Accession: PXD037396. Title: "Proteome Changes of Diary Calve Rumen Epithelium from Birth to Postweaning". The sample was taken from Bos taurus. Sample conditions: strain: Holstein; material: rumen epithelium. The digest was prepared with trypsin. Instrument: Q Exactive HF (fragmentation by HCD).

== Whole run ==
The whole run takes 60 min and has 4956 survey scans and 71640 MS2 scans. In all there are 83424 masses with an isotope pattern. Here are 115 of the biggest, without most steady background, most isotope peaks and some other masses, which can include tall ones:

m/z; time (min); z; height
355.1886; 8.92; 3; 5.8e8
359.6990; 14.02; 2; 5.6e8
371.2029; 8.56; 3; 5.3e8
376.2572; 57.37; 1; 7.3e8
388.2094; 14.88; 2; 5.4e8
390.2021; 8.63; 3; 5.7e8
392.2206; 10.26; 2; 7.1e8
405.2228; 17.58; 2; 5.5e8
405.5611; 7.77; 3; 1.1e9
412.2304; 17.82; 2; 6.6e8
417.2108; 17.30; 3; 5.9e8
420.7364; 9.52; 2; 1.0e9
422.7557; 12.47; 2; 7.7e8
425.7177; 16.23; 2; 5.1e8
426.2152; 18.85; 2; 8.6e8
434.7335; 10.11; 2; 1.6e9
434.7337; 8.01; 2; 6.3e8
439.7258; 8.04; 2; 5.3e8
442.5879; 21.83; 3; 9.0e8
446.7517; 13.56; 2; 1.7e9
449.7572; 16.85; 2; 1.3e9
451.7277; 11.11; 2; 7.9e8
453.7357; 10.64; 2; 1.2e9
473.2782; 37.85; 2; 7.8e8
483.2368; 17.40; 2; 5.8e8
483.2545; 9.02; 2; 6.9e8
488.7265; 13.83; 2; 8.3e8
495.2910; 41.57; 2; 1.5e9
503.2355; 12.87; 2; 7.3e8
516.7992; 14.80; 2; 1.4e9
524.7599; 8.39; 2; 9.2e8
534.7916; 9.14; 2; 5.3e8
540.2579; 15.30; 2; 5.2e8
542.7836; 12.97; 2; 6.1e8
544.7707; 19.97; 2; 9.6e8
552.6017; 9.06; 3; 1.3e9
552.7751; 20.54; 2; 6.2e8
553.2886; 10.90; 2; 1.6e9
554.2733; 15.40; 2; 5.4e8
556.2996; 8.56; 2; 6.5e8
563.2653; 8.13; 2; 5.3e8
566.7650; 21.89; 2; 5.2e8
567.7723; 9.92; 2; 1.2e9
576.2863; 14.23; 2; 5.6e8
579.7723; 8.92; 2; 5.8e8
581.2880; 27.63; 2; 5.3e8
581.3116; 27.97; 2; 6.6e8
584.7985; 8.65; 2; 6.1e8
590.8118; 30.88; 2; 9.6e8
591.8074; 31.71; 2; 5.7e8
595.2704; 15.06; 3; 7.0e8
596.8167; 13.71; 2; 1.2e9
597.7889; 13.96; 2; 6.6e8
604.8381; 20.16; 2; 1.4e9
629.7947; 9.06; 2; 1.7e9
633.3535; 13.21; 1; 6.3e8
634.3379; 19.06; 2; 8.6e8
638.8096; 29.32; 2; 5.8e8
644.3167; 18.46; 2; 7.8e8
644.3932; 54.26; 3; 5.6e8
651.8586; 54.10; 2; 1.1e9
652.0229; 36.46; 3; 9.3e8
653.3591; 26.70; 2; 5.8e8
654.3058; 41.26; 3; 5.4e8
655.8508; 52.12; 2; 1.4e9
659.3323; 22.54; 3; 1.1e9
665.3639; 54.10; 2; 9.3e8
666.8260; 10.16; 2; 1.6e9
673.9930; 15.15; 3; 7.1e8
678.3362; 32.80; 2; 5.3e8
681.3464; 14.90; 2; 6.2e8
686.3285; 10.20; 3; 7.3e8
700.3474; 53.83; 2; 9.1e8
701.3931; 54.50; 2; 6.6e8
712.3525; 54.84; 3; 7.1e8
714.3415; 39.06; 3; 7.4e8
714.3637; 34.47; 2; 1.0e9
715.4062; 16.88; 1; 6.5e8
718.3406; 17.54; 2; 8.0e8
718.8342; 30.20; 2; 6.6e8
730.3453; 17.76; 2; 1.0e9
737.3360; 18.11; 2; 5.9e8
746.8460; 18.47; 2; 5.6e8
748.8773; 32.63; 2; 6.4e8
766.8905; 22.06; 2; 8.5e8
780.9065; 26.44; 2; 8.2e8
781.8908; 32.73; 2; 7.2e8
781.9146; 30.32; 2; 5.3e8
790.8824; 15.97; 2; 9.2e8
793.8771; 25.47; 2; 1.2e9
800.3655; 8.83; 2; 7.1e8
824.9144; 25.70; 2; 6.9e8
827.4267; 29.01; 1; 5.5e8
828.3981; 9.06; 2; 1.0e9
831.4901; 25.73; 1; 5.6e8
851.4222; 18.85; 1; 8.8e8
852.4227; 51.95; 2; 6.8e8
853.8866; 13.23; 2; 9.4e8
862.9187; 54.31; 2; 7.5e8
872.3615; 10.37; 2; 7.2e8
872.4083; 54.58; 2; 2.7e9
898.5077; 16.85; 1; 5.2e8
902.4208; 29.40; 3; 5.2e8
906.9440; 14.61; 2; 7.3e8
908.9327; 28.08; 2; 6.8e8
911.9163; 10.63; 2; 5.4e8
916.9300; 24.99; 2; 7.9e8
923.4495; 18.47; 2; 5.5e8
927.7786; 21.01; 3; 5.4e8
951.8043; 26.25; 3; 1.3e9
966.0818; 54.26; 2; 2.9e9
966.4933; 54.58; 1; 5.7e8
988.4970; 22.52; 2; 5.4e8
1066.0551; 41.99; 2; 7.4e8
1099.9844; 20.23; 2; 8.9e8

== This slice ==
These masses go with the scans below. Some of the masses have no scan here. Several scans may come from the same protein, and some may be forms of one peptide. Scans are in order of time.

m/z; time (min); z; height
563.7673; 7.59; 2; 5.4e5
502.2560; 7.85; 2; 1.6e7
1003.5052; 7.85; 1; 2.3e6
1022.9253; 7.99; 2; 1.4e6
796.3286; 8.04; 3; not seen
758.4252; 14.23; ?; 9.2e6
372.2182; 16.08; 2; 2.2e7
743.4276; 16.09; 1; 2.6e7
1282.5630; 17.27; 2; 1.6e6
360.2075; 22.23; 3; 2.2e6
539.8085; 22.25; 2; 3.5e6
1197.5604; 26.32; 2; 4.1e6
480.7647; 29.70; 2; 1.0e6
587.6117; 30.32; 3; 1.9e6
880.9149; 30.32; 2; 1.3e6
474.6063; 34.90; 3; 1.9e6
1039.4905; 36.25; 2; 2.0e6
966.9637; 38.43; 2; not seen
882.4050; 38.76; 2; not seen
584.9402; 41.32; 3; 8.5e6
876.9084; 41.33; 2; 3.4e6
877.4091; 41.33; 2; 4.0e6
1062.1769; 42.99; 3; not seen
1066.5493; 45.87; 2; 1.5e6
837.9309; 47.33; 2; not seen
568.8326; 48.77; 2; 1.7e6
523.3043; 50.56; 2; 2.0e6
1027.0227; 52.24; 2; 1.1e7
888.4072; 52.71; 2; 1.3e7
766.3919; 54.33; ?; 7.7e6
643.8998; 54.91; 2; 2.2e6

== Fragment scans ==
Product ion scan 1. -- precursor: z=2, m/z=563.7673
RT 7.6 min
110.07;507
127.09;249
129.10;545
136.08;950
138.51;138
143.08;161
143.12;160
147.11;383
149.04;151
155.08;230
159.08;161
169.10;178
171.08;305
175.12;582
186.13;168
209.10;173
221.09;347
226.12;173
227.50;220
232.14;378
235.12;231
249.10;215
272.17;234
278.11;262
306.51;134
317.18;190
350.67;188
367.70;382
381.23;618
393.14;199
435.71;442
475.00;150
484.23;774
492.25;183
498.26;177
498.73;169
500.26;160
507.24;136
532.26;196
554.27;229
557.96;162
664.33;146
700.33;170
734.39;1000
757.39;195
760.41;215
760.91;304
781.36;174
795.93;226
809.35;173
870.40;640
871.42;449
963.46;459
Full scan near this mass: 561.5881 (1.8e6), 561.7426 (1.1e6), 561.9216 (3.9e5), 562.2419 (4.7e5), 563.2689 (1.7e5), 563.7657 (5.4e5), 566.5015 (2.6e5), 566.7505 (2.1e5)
Ion assignments: y1 147.11, y3 381.23, y6 734.39, y6²⁺ 367.70, y9 963.46, b2 221.09, b3 278.11, b4 393.14, y1-H2O 129.10, y4-NH3 492.25, imm H 110.07, imm Y 136.08
Sequences that fit: {"YGGDPQQPHK": "98%"}

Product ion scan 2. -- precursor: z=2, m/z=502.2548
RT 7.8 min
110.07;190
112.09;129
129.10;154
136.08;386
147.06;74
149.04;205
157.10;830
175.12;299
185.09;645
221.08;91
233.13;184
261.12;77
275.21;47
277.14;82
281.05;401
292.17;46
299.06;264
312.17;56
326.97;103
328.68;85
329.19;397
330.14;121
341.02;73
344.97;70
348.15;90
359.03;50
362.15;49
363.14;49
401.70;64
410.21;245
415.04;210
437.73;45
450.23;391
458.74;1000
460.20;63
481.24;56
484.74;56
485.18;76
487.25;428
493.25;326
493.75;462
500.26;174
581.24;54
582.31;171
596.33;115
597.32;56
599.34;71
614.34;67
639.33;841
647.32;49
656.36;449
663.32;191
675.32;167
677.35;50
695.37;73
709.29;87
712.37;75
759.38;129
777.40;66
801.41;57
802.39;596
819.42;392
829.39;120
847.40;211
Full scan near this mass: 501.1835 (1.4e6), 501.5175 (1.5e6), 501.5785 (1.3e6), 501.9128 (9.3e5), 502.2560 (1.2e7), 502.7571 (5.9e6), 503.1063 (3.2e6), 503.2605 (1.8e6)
Ion assignments: y1 175.12, y3 329.19, y6 599.34, y7 656.36, y7²⁺ 328.68, y8 819.42, y8²⁺ 410.21, y9²⁺ 458.74, b2 185.09, b3 348.15, b7 675.32, b9 829.39, y3-NH3 312.17, y6-NH3 582.31, y7-NH3 639.33, y8-NH3 802.39, y8-NH3²⁺ 401.70, y9-NH3²⁺ 450.23, b3-H2O 330.14, a2 157.10, parent-H2O²⁺ 493.25, parent-NH3²⁺ 493.75, internal-PY-CO 233.13, internal-PY 261.12, imm R-NH3 112.09, imm Y 136.08
Sequences that fit: {"SPYGGGRPGR": "99%"}

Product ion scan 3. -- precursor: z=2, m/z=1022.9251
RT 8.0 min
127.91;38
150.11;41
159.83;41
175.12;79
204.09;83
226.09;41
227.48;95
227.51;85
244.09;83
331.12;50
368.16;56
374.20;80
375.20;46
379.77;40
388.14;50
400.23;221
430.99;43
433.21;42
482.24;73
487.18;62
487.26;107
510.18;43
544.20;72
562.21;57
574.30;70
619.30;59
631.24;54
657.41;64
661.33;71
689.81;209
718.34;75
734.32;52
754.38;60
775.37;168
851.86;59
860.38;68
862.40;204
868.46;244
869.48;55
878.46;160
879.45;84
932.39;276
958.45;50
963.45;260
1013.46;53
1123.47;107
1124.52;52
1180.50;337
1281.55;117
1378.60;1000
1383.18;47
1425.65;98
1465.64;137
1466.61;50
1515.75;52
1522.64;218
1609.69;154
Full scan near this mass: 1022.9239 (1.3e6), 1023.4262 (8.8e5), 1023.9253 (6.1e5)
Ion assignments: y1 175.12, y4 400.23, y5 487.26, y6 574.30, y7 661.33, y8 718.34, y9 775.37, y10 862.40, y11 963.45, y12 1123.47, y13 1180.50, y14 1281.55, y15 1378.60, y15²⁺ 689.81, y16 1465.64, y17 1522.64, y18 1609.69, b3-H2O 244.09, b4-H2O 331.12, b7-H2O 562.21
Sequences that fit: {"SSSSSSGSPTGC(+57.02)TSGGSSSPGAR": "99%"}

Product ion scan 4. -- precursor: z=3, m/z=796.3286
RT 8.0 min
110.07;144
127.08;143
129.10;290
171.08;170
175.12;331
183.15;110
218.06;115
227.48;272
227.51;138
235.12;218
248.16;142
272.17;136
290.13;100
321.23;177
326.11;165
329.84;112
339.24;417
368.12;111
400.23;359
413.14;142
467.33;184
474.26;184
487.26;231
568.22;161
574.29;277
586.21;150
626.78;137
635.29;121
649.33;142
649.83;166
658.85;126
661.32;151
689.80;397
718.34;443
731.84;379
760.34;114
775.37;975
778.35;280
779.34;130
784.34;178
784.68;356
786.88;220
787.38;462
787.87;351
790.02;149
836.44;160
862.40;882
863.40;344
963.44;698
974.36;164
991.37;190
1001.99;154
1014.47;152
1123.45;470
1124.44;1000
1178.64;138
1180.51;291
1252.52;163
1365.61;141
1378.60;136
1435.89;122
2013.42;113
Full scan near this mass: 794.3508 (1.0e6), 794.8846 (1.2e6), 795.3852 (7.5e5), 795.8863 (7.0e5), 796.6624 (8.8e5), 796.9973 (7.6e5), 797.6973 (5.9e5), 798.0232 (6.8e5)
Relative to scan 3, the neutral mass is about 342.13 Da heavier. Shared peaks include scan 3's y7, y8, y9, y10, y11, y13, y15 and y15²⁺.
Ion assignments: y1 175.12, y4 400.23, y5 487.26, y6 574.29, y7 661.32, y8 718.34, y9 775.37, y10 862.40, y11 963.44, y13 1180.51, y15 1378.60, y15²⁺ 689.80, b5-NH3 326.11, b6-NH3 413.14, b8-H2O 586.21, b13-H2O 991.37
Sequences that fit: {"GGGGNSSSSSSGSPTGC(+57.02)TSGGSSSPGAR": "90%"}

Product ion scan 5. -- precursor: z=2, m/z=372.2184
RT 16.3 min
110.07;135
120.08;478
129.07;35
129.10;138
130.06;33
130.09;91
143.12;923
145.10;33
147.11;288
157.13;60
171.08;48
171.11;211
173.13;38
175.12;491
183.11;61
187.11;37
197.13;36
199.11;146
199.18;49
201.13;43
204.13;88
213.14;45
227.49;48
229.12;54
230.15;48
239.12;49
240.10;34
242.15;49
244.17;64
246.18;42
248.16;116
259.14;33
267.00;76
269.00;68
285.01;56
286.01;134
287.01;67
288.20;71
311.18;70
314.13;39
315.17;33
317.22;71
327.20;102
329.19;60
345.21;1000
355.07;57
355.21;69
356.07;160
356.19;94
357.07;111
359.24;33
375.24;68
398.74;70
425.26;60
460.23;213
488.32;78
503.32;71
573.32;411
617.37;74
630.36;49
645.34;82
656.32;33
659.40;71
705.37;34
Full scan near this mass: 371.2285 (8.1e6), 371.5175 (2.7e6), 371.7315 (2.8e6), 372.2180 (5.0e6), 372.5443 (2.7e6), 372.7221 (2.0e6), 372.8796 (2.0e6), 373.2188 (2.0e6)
Ion assignments: y1 147.11, y2 248.16, y3 345.21, y4 460.23, y5 573.32, b2 171.11, y1-H2O 129.10, y1-NH3 130.09, y2-H2O 230.15, y3-H2O 327.20, a2 143.12, internal-PT 199.11, internal-ID 229.12, internal-DPT 314.13
Sequences that fit: {"GIIDPTK": "85%"}

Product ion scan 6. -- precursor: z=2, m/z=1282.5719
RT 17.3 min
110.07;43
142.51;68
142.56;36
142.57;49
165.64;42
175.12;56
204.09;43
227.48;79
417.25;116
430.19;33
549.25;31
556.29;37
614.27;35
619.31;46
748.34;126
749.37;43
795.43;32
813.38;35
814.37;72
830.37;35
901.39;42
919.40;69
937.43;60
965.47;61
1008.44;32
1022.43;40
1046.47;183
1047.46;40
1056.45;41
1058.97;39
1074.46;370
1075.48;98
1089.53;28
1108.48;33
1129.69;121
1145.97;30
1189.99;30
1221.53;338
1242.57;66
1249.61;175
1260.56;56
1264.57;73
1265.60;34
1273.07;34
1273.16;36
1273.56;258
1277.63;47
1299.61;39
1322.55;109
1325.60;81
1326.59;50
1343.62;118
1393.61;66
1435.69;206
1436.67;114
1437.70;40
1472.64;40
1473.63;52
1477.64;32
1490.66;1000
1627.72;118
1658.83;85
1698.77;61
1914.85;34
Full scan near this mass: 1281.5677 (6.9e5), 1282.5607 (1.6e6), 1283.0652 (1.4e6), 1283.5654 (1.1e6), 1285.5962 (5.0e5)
Ion assignments: y1 175.12, y3 417.25, y5 619.31, y6 748.34, y11 1221.53, y12 1322.55, y13 1393.61, y14 1490.66, y15 1627.72, y15²⁺ 814.37, y16 1698.77, y18 1914.85, y19²⁺ 1008.44, y20²⁺ 1058.97, y21²⁺ 1108.48, b6 549.25, b10 937.43, b11 1074.46, b13 1242.57, b14 1343.62, y14-H2O 1472.64, y14-NH3 1473.63, b5-H2O 430.19, b10-H2O 919.40, b11-H2O 1056.45, b14-H2O 1325.60, a11 1046.47, parent-H2O²⁺ 1273.56, imm H 110.07
Sequences that fit: {"SSSSVTTSEAHPATPSSSDESDLER": "99%"}

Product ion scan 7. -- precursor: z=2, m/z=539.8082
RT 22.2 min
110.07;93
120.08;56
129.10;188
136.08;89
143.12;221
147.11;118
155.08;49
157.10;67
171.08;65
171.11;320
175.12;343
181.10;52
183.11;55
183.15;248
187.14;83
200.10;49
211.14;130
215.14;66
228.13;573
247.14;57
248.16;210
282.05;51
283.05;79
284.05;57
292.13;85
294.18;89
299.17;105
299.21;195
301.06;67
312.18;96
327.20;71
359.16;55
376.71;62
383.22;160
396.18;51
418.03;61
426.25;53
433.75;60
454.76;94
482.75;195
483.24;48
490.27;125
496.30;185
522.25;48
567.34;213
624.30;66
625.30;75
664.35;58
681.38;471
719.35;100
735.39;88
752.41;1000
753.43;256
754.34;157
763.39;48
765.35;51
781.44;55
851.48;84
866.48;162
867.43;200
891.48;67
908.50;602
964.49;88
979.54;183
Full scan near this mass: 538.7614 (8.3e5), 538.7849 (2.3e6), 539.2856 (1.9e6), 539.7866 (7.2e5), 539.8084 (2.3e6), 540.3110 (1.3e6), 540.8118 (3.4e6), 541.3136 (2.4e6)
Ion assignments: y1 175.12, y2 312.18, y3 383.22, y4 496.30, y5 567.34, y6 681.38, y7 752.41, y7²⁺ 376.71, y8 851.48, y8²⁺ 426.25, y9 908.50, y9²⁺ 454.76, y10 979.54, y10²⁺ 490.27, b2 171.11, b3 228.13, b4 327.20, y6-NH3 664.35, y7-NH3 735.39, y9-NH3 891.48, a2 143.12, a4 299.21, internal-GV-CO 129.10, internal-GV 157.10, imm H 110.07
Sequences that fit: {"VAGVANALAHR": "99%"}

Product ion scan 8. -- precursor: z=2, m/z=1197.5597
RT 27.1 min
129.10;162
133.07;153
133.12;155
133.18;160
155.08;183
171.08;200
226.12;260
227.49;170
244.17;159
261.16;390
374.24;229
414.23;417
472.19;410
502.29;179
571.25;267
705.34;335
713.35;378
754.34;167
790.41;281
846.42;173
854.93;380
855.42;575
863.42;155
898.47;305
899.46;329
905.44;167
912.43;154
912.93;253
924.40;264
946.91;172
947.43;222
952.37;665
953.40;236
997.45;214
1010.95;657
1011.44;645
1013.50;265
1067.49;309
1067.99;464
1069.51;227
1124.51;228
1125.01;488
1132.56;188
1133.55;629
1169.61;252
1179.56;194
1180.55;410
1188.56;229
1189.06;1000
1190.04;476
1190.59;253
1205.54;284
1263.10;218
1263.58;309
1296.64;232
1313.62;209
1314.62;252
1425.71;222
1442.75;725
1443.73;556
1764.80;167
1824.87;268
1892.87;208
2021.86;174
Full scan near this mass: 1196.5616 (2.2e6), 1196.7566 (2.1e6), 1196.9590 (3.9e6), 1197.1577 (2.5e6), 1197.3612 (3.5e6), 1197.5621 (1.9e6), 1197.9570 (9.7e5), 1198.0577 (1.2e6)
Ion assignments: y2 261.16, y3 374.24, y4 502.29, y7 863.42, y12 1442.75, y13²⁺ 790.41, y14²⁺ 854.93, y15²⁺ 912.43, b4 472.19, b5 571.25, b8 952.37, b10 1205.54, b16²⁺ 946.91, b17²⁺ 1010.95, b18²⁺ 1067.49, b19²⁺ 1124.51, y1-H2O 129.10, y12-NH3 1425.71, y12-NH3²⁺ 713.35, y14-NH3²⁺ 846.42, y19-NH3²⁺ 1133.55, parent-H2O²⁺ 1188.56, parent-NH3²⁺ 1189.06, internal-PQ 226.12, y15²⁺ isotope 912.93, b18²⁺ isotope 1067.99, b19²⁺ isotope 1125.01
Sequences that fit: {"(-17.03)-QTMQVDEHPRPQTTMEQLNK": "99%"}

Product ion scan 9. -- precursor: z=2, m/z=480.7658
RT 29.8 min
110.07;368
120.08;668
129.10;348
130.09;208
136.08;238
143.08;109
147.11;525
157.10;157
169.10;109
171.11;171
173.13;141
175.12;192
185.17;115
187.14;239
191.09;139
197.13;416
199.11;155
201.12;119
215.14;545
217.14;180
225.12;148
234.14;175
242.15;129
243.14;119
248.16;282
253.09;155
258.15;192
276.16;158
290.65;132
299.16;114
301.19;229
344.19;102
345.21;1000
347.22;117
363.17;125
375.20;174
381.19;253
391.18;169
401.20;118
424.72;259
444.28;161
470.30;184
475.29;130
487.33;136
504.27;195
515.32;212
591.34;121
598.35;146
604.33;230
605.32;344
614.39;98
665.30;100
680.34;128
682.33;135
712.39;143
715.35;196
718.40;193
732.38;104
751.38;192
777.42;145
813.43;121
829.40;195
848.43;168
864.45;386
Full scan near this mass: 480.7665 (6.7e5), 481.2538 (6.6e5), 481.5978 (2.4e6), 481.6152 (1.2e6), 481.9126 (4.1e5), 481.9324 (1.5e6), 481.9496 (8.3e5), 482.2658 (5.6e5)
Ion assignments: y1 147.11, y2 276.16, y3 391.18, y4 504.27, y5 605.32, y6 718.40, b2 243.14, y1-H2O 129.10, y1-NH3 130.09, y2-H2O 258.15, b2-H2O 225.12, a2 215.14
Sequences that fit: {"ELLTLDEK": "95%"}
Likely interfering peptide: KDHPFGFVAVPTK (3+, m/z 481.60): y2 248.16, y3 345.21, b3 381.19, y4 444.28, y5 515.32, y6 614.39, b6 682.33, b7 829.40

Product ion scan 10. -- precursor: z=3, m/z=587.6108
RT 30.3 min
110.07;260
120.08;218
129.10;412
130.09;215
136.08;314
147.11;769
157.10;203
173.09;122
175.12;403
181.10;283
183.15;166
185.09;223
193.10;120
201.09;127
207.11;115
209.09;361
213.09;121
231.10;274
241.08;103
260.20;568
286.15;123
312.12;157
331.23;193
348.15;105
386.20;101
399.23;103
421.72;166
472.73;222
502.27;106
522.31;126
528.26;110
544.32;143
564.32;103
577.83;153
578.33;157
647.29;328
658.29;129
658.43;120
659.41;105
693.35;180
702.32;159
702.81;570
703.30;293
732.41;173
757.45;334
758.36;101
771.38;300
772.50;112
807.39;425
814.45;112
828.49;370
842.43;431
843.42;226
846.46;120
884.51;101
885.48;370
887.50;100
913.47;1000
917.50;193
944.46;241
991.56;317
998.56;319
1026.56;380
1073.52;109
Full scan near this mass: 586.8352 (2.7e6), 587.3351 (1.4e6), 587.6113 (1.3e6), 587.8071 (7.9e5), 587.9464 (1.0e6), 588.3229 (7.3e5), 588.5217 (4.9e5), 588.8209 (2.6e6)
Ion assignments: y1 175.12, y4 564.32, y5 693.35, y6 807.39, y7 944.46, y7²⁺ 472.73, y8 1073.52, y10²⁺ 647.29, y8-H2O²⁺ 528.26, y11-H2O²⁺ 702.32, y11-NH3²⁺ 702.81, b2-H2O 209.09, imm H 110.07, imm F 120.08, imm Y 136.08
Sequences that fit: {"EPIQGYEHNEEFLR": "99%"}

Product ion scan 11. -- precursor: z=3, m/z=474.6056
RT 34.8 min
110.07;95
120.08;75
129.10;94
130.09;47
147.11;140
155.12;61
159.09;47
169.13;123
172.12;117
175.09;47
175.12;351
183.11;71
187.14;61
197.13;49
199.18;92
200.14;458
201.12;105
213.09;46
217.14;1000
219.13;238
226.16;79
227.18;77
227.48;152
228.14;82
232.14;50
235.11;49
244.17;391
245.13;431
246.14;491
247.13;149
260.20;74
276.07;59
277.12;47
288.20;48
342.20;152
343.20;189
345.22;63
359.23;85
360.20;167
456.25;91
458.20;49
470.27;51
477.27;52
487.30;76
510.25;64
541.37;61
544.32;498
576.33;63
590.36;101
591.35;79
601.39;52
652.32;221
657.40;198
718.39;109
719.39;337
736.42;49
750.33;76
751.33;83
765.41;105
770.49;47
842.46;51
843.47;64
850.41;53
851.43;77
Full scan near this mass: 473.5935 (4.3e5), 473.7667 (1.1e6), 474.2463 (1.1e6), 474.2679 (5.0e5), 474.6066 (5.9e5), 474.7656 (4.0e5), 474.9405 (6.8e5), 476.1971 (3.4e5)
Ion assignments: y1 175.12, y2 288.20, y4 487.30, y5 544.32, y6 657.40, y7 770.49, b2 245.13, b4 510.25, b6 652.32, b7 765.41, y4-NH3 470.27, a2 217.14, imm H 110.07
Sequences that fit: {"LMHQAALLGQALR": "99%"}

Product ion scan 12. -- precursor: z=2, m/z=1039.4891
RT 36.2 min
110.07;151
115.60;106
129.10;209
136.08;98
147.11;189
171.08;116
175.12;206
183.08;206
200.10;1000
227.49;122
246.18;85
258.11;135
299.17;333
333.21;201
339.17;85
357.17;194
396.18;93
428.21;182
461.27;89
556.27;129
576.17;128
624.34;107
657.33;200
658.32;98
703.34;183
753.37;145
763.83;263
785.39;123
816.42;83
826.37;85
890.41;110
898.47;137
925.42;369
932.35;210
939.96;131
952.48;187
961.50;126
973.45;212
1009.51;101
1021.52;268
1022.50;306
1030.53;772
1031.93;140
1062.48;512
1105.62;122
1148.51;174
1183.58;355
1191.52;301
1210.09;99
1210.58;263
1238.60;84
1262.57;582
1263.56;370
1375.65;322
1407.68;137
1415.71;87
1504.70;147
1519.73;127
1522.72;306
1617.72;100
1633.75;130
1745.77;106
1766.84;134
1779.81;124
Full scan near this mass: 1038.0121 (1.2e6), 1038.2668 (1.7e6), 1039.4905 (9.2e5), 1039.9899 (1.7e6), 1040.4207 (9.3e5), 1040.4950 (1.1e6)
Ion assignments: y1 147.11, y2 246.18, y3 333.21, y4 461.27, y5 624.34, y6 753.37, y8 925.42, y9 1062.48, y10 1191.52, y11 1262.57, y12 1375.65, y13 1522.72, y15 1779.81, y15²⁺ 890.41, y16²⁺ 939.96, b2 200.10, b3 299.17, b4 428.21, b5 556.27, b6 703.34, b7 816.42, b11 1210.58, b14 1617.72, b15 1745.77, y1-H2O 129.10, y13-H2O 1504.70, y14-NH3 1633.75, b2-NH3 183.08, internal-EQ 258.11, internal-QVE-H2O 339.17, internal-QVE 357.17, imm H 110.07, imm Y 136.08
Sequences that fit: {"AQVEQFLAEHGDEYQSVK": "99%"}

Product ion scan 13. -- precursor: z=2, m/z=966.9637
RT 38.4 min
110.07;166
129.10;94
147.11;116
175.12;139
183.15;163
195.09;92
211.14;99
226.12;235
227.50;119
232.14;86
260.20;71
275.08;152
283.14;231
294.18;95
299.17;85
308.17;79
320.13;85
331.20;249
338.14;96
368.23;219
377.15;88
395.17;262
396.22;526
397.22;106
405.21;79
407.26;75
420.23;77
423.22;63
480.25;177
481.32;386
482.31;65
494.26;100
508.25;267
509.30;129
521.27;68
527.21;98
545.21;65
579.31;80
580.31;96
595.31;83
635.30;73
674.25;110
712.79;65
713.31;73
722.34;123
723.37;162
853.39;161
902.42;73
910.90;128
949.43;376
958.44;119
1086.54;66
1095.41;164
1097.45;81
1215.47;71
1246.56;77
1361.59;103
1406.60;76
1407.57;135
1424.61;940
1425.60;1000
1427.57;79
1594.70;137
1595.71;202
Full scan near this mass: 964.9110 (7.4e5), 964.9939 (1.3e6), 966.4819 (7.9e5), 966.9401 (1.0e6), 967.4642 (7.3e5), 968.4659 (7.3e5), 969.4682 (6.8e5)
Ion assignments: y1 147.11, y2 260.20, y3 420.23, y4 521.27, y5 635.30, y6 722.34, y7 853.39, y9 1097.45, y12 1424.61, y12²⁺ 712.79, y14 1594.70, b2 211.14, b4 396.22, b5 509.30, y1-H2O 129.10, y12-H2O 1406.60, y12-NH3 1407.57, a2 183.15, a4 368.23, parent-NH3²⁺ 958.44, internal-PQG 283.14, internal-QGL 299.17, y12 isotope 1425.60, y14 isotope 1595.71
Sequences that fit: {"LPQGLPTEEDMSNTC(+57.02)LK": "90%"}

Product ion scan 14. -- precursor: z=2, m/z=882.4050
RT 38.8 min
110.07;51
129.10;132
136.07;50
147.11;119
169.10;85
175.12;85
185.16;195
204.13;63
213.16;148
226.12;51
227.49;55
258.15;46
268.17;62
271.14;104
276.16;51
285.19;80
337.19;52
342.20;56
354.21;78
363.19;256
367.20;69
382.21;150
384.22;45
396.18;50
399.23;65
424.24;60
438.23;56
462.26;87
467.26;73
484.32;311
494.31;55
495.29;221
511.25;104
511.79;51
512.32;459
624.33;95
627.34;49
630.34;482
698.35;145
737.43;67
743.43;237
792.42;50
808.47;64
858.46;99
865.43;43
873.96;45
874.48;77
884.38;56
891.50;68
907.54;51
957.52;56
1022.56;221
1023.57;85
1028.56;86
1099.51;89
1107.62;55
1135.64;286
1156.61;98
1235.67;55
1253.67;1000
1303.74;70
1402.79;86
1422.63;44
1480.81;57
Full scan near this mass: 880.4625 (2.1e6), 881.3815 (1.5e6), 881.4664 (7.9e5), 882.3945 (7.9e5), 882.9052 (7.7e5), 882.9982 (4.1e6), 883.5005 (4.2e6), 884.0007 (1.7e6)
Ion assignments: y1 147.11, y2 204.13, y3 367.20, y4 438.23, y10 1099.51, b2 213.16, b3 342.20, y1-H2O 129.10, a2 185.16, imm Y 136.07
Sequences that fit: {"LVEYC(+57.02)GFQDDVAYGK": "90%"}
Likely interfering peptide: KGVNLPGAAVDLPAVSEK (2+, m/z 883.00): y2 276.16, b3 285.19, y3 363.19, b4 399.23, y4 462.26, b5 512.32, y6 630.34, b8 737.43, y7 743.43, b9 808.47, y8 858.46, b10 907.54, y9 957.52, b11 1022.56, y10 1028.56, b12 1135.64, y12 1156.61, y13 1253.67, b14 1303.74, y15 1480.81

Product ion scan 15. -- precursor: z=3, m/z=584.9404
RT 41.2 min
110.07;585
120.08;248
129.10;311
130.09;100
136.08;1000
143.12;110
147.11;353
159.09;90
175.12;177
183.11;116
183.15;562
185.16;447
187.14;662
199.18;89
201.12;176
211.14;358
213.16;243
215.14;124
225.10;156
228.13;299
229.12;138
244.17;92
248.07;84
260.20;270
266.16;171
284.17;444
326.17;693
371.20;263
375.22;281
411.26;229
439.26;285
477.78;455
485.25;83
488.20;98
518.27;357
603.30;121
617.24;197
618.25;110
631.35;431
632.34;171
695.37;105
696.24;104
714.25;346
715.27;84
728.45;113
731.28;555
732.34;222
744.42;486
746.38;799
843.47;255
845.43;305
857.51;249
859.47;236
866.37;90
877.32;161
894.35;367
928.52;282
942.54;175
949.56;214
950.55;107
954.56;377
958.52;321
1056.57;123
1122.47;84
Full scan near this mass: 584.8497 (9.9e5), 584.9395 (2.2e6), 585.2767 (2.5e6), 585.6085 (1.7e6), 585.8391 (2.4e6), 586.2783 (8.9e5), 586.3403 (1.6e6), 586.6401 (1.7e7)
Ion assignments: y1 147.11, y2 284.17, y3 371.20, y4 518.27, y5 631.35, y6 746.38, y7 859.47, b4 488.20, b5 617.24, b6 731.28, b7 894.35, b9 1122.47, y1-H2O 129.10, y1-NH3 130.09, y2-H2O 266.16, b6-NH3 714.25, b7-NH3 877.32, internal-LFSH 485.25, imm H 110.07, imm F 120.08, imm Y 136.08
Sequences that fit: {"KDDEENYLDLFSHK": "99%"}

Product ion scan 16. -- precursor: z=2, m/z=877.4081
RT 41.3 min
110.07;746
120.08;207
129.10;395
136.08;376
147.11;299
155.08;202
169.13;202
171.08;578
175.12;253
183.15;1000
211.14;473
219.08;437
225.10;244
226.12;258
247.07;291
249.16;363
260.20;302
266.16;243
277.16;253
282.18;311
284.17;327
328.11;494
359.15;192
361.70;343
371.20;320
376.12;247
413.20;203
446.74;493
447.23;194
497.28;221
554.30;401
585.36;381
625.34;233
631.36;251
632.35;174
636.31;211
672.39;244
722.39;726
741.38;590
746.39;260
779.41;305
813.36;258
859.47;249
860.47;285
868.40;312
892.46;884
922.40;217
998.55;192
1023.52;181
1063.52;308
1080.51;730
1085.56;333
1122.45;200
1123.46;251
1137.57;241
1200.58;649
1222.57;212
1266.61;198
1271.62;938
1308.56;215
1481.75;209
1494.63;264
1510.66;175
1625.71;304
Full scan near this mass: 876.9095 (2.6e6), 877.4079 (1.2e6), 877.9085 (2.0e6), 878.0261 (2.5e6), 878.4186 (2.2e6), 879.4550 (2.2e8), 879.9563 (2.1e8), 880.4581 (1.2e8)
Ion assignments: y1 147.11, y2 284.17, y3 371.20, y5 631.36, y6 746.39, y7 859.47, y9 1137.57, y10 1266.61, y12 1510.66, y13 1625.71, y13²⁺ 813.36, b3 359.15, b9 1123.46, y1-H2O 129.10, y2-H2O 266.16, b2-H2O 226.12, parent-H2O²⁺ 868.40, imm H 110.07, imm F 120.08, imm Y 136.08
Sequences that fit: {"KDDEEN(+0.98)YLDLFSHK": "30%"}

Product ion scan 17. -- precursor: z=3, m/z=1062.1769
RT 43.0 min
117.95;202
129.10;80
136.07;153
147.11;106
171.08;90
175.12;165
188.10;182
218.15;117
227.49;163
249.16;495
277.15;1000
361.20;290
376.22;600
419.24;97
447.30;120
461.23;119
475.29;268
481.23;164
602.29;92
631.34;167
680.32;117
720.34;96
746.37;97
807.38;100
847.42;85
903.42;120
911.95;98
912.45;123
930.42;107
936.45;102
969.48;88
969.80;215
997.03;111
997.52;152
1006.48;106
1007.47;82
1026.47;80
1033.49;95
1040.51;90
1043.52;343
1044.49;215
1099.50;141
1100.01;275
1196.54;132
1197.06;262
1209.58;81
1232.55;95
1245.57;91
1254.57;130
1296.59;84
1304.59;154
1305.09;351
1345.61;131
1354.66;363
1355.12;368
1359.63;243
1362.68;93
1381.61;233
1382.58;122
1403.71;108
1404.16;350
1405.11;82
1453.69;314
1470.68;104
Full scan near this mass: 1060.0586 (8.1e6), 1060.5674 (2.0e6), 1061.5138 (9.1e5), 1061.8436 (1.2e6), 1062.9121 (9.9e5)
Ion assignments: -
Sequences that fit: unknown

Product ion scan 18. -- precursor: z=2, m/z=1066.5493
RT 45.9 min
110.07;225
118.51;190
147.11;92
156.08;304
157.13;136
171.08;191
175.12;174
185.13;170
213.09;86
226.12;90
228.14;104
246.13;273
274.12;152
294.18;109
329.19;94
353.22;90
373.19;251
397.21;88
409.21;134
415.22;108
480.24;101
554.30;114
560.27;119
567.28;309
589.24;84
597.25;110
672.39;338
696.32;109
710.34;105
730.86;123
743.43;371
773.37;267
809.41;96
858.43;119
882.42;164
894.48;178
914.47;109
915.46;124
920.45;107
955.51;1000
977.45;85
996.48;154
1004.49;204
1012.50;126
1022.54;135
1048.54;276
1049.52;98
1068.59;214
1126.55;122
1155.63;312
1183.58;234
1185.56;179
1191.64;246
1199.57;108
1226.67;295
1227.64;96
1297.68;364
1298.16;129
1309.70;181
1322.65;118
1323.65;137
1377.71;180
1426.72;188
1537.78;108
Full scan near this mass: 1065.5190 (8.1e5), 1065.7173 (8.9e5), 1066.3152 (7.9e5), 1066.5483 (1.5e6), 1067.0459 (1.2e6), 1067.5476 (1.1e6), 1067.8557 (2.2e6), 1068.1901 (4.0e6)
Ion assignments: y1 147.11, y6 672.39, y7 743.43, y9 955.51, y10 1068.59, y11 1155.63, y12 1226.67, y13 1297.68, y14 1426.72, b2 185.13, b4 415.22, b9 977.45, y15-NH3 1537.78, b4-H2O 397.21, b5-H2O 560.27, a2 157.13, internal-PDAPTD 597.25
Sequences that fit: {"AIETYQEAASLPDAPTDLVK": "90%"}

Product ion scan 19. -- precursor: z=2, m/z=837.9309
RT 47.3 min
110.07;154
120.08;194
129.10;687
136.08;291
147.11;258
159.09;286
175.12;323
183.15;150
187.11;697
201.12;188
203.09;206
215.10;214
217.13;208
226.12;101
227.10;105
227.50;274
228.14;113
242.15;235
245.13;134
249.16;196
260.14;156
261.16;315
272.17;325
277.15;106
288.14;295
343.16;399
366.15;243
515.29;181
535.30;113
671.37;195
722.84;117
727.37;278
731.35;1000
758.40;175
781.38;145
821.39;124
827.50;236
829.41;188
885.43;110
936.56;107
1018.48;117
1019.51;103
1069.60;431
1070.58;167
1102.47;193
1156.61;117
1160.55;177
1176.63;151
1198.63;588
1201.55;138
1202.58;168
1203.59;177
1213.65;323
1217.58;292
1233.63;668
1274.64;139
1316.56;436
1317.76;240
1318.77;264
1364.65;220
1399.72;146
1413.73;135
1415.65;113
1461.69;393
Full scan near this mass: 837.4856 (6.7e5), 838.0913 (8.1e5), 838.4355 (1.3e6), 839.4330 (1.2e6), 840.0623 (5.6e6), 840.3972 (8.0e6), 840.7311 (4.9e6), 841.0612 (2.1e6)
Ion assignments: y1 175.12, y5 515.29, y7 727.37, y11 1233.63, b2 215.10, b3 343.16, b10 1160.55, a2 187.11, parent-NH3²⁺ 829.41, imm F 120.08, imm Y 136.08
Sequences that fit: {"DVQVPYFVPDTPAAR": "90%"}

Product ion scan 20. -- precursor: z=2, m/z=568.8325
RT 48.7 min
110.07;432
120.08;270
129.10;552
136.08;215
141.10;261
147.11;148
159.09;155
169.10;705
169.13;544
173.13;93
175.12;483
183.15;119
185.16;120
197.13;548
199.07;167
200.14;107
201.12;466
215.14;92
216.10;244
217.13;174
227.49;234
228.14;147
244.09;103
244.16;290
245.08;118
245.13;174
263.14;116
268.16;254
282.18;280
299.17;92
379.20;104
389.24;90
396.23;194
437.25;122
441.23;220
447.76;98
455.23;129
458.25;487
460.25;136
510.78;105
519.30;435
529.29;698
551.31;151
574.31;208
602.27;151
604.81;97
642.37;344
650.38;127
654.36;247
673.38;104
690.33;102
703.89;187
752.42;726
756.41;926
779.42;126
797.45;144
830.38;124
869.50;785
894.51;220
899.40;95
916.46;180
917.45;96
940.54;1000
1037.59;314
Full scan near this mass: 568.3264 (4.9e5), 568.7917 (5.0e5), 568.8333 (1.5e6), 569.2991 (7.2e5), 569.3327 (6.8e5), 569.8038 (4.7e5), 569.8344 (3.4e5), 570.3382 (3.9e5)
Ion assignments: y1 175.12, y3 458.25, y4 529.29, y5 642.37, y6 756.41, y7 869.50, y8 940.54, y9 1037.59, y9²⁺ 519.30, b2 197.13, b3 268.16, y3-NH3 441.23, y9-NH3²⁺ 510.78, a2 169.13, internal-PA-CO 141.10, internal-PA 169.10, internal-LN-CO 200.14, internal-LN 228.14, internal-PAL 282.18, internal-ALN 299.17, internal-PALN 396.23, imm W 159.09
Sequences that fit: {"VPALNLAPWR": "99%"}

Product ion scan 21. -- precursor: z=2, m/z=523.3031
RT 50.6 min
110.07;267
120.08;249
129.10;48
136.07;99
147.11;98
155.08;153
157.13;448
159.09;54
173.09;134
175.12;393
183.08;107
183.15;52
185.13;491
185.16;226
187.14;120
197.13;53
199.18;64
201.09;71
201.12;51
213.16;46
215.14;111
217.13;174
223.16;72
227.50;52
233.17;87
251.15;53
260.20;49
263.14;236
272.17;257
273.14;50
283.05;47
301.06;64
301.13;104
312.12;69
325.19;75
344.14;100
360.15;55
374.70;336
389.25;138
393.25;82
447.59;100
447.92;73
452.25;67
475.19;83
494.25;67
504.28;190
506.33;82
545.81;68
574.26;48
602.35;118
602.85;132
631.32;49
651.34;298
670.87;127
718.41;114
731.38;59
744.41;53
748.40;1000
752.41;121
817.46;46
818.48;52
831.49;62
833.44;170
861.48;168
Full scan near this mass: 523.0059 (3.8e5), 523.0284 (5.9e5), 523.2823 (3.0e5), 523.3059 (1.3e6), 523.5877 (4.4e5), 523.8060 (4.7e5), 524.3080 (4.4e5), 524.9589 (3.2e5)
Ion assignments: y1 175.12, y3 389.25, y4 504.28, y5 651.34, y6 748.40, y6²⁺ 374.70, y7 861.48, b2 185.13, y6-NH3 731.38, a2 157.13, internal-TL-CO 187.14, internal-TL-H2O 197.13, internal-TL 215.14, imm F 120.08
Sequences that fit: {"ALLPFDTLR": "99%"}

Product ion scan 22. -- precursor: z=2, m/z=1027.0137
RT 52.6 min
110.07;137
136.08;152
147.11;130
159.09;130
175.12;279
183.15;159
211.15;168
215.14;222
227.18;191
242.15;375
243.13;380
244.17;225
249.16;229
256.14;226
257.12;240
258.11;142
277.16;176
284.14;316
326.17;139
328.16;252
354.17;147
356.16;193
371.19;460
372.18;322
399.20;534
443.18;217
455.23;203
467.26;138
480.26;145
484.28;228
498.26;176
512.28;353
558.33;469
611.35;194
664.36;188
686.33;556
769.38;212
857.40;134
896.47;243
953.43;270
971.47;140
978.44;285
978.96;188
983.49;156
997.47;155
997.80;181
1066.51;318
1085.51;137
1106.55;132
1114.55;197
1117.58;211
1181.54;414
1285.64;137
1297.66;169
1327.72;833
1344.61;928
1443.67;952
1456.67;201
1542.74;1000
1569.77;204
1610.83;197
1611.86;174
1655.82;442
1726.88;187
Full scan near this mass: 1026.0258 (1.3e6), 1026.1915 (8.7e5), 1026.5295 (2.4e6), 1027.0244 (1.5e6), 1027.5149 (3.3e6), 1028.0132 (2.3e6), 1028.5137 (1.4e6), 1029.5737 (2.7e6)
Ion assignments: y1 147.11, y7 857.40, y9 1085.51, y12 1456.67, y13 1569.77, b2 242.15, b3 371.19, b4 484.28, y8-NH3 953.43, y10-NH3 1181.54, b3-NH3 354.17, b4-NH3 467.26, b9-NH3 1066.51, imm Y 136.08
Sequences that fit: {"IQEIIEQ(+0.98)LDITTSEYEK": "75%"}

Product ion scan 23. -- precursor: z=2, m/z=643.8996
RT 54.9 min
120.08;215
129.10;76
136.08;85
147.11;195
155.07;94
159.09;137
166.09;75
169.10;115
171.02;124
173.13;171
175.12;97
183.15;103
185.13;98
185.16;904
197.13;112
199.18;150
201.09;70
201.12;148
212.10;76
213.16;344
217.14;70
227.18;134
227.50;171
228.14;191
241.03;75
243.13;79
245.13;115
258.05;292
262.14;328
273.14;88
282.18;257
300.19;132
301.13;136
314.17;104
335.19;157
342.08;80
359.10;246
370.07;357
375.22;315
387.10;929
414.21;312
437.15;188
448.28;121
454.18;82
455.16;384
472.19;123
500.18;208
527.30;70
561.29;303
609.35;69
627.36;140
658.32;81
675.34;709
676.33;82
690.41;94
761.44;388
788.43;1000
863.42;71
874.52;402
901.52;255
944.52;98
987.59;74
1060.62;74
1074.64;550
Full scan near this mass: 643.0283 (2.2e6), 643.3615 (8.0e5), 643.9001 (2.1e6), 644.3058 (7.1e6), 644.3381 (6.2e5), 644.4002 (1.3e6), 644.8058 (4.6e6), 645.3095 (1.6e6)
Ion assignments: y1 147.11, y3 335.19, y4 448.28, y6 690.41, y7 761.44, y8 874.52, y10 1074.64, b2 213.16, b3 300.19, y1-H2O 129.10, b3-H2O 282.18, a2 185.16, internal-IAE 314.17
Sequences that fit: {"LVSIIAELLSTK": "99%"}

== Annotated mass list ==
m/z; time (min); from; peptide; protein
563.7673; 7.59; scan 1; YGGDPQQPHK; MRPL30
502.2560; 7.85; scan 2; SPYGGGRPGR; RPS9
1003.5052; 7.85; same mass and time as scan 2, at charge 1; SPYGGGRPGR; RPS9
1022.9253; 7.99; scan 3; SSSSSSGSPTGC(+57.02)TSGGSSSPGAR; ASPH
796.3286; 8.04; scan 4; GGGGNSSSSSSGSPTGC(+57.02)TSGGSSSPGAR; ASPH
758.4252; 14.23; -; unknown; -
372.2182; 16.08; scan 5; GIIDPTK; HSPD1
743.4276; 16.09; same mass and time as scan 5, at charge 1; GIIDPTK; HSPD1
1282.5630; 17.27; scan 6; SSSSVTTSEAHPATPSSSDESDLER; VASP
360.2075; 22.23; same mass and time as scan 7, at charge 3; VAGVANALAHR; HBB (or a close relative)
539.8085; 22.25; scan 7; VAGVANALAHR; HBB (or a close relative)
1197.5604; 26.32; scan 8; (-17.03)-QTMQVDEHPRPQTTMEQLNK; ACAA2
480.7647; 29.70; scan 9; ELLTLDEK; RPS9
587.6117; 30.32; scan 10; EPIQGYEHNEEFLR; TRMT112
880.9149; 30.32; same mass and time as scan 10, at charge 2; EPIQGYEHNEEFLR; TRMT112
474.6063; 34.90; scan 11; LMHQAALLGQALR; TXNRD1
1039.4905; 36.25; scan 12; AQVEQFLAEHGDEYQSVK; PLOD1
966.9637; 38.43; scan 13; LPQGLPTEEDMSNTC(+57.02)LK; MRPL30
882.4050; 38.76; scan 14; LVEYC(+57.02)GFQDDVAYGK; MYO1D
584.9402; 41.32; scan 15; KDDEENYLDLFSHK; KHDRBS1
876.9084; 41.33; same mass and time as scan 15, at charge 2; KDDEENYLDLFSHK; KHDRBS1
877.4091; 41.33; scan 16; KDDEEN(+0.98)YLDLFSHK (only a guess); KHDRBS1, if the peptide is right
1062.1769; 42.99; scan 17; unknown; -
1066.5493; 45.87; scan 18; AIETYQEAASLPDAPTDLVK; ASPH
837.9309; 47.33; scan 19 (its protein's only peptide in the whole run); DVQVPYFVPDTPAAR; SGSH (rests on one peptide)
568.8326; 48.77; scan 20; VPALNLAPWR; MPO
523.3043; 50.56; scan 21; ALLPFDTLR; MPO
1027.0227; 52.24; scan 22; IQEIIEQ(+0.98)LDITTSEYEK (uncertain); HSPD1, if the peptide is right
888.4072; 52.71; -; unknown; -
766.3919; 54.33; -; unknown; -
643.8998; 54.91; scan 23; LVSIIAELLSTK; MYO1D

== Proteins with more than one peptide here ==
- Scans 1 and 13: 2 peptides of Large ribosomal subunit protein uL30m (MRPL30, Q58DV5). These scans cover residues 56-65 and 124-140 of its 161 residues.
- Scans 2 and 9: 2 peptides of Small ribosomal subunit protein uS4 (RPS9, A6QLG5). These scans cover residues 59-66 and 163-172 of its 194 residues.
- Scans 3, 4 and 18: 3 peptides of Aspartyl/asparaginyl beta-hydroxylase (ASPH, Q28056). These scans cover residues 9-36 and 397-416 of its 754 residues.
- Scans 14 and 23: 2 peptides of Unconventional myosin-Id (MYO1D, Q17R14). These scans cover residues 296-307 and 662-676 of its 1006 residues.
- Scans 20 and 21: 2 peptides of Myeloperoxidase (MPO, A6QPT4). These scans cover residues 349-357 and 707-716 of its 719 residues.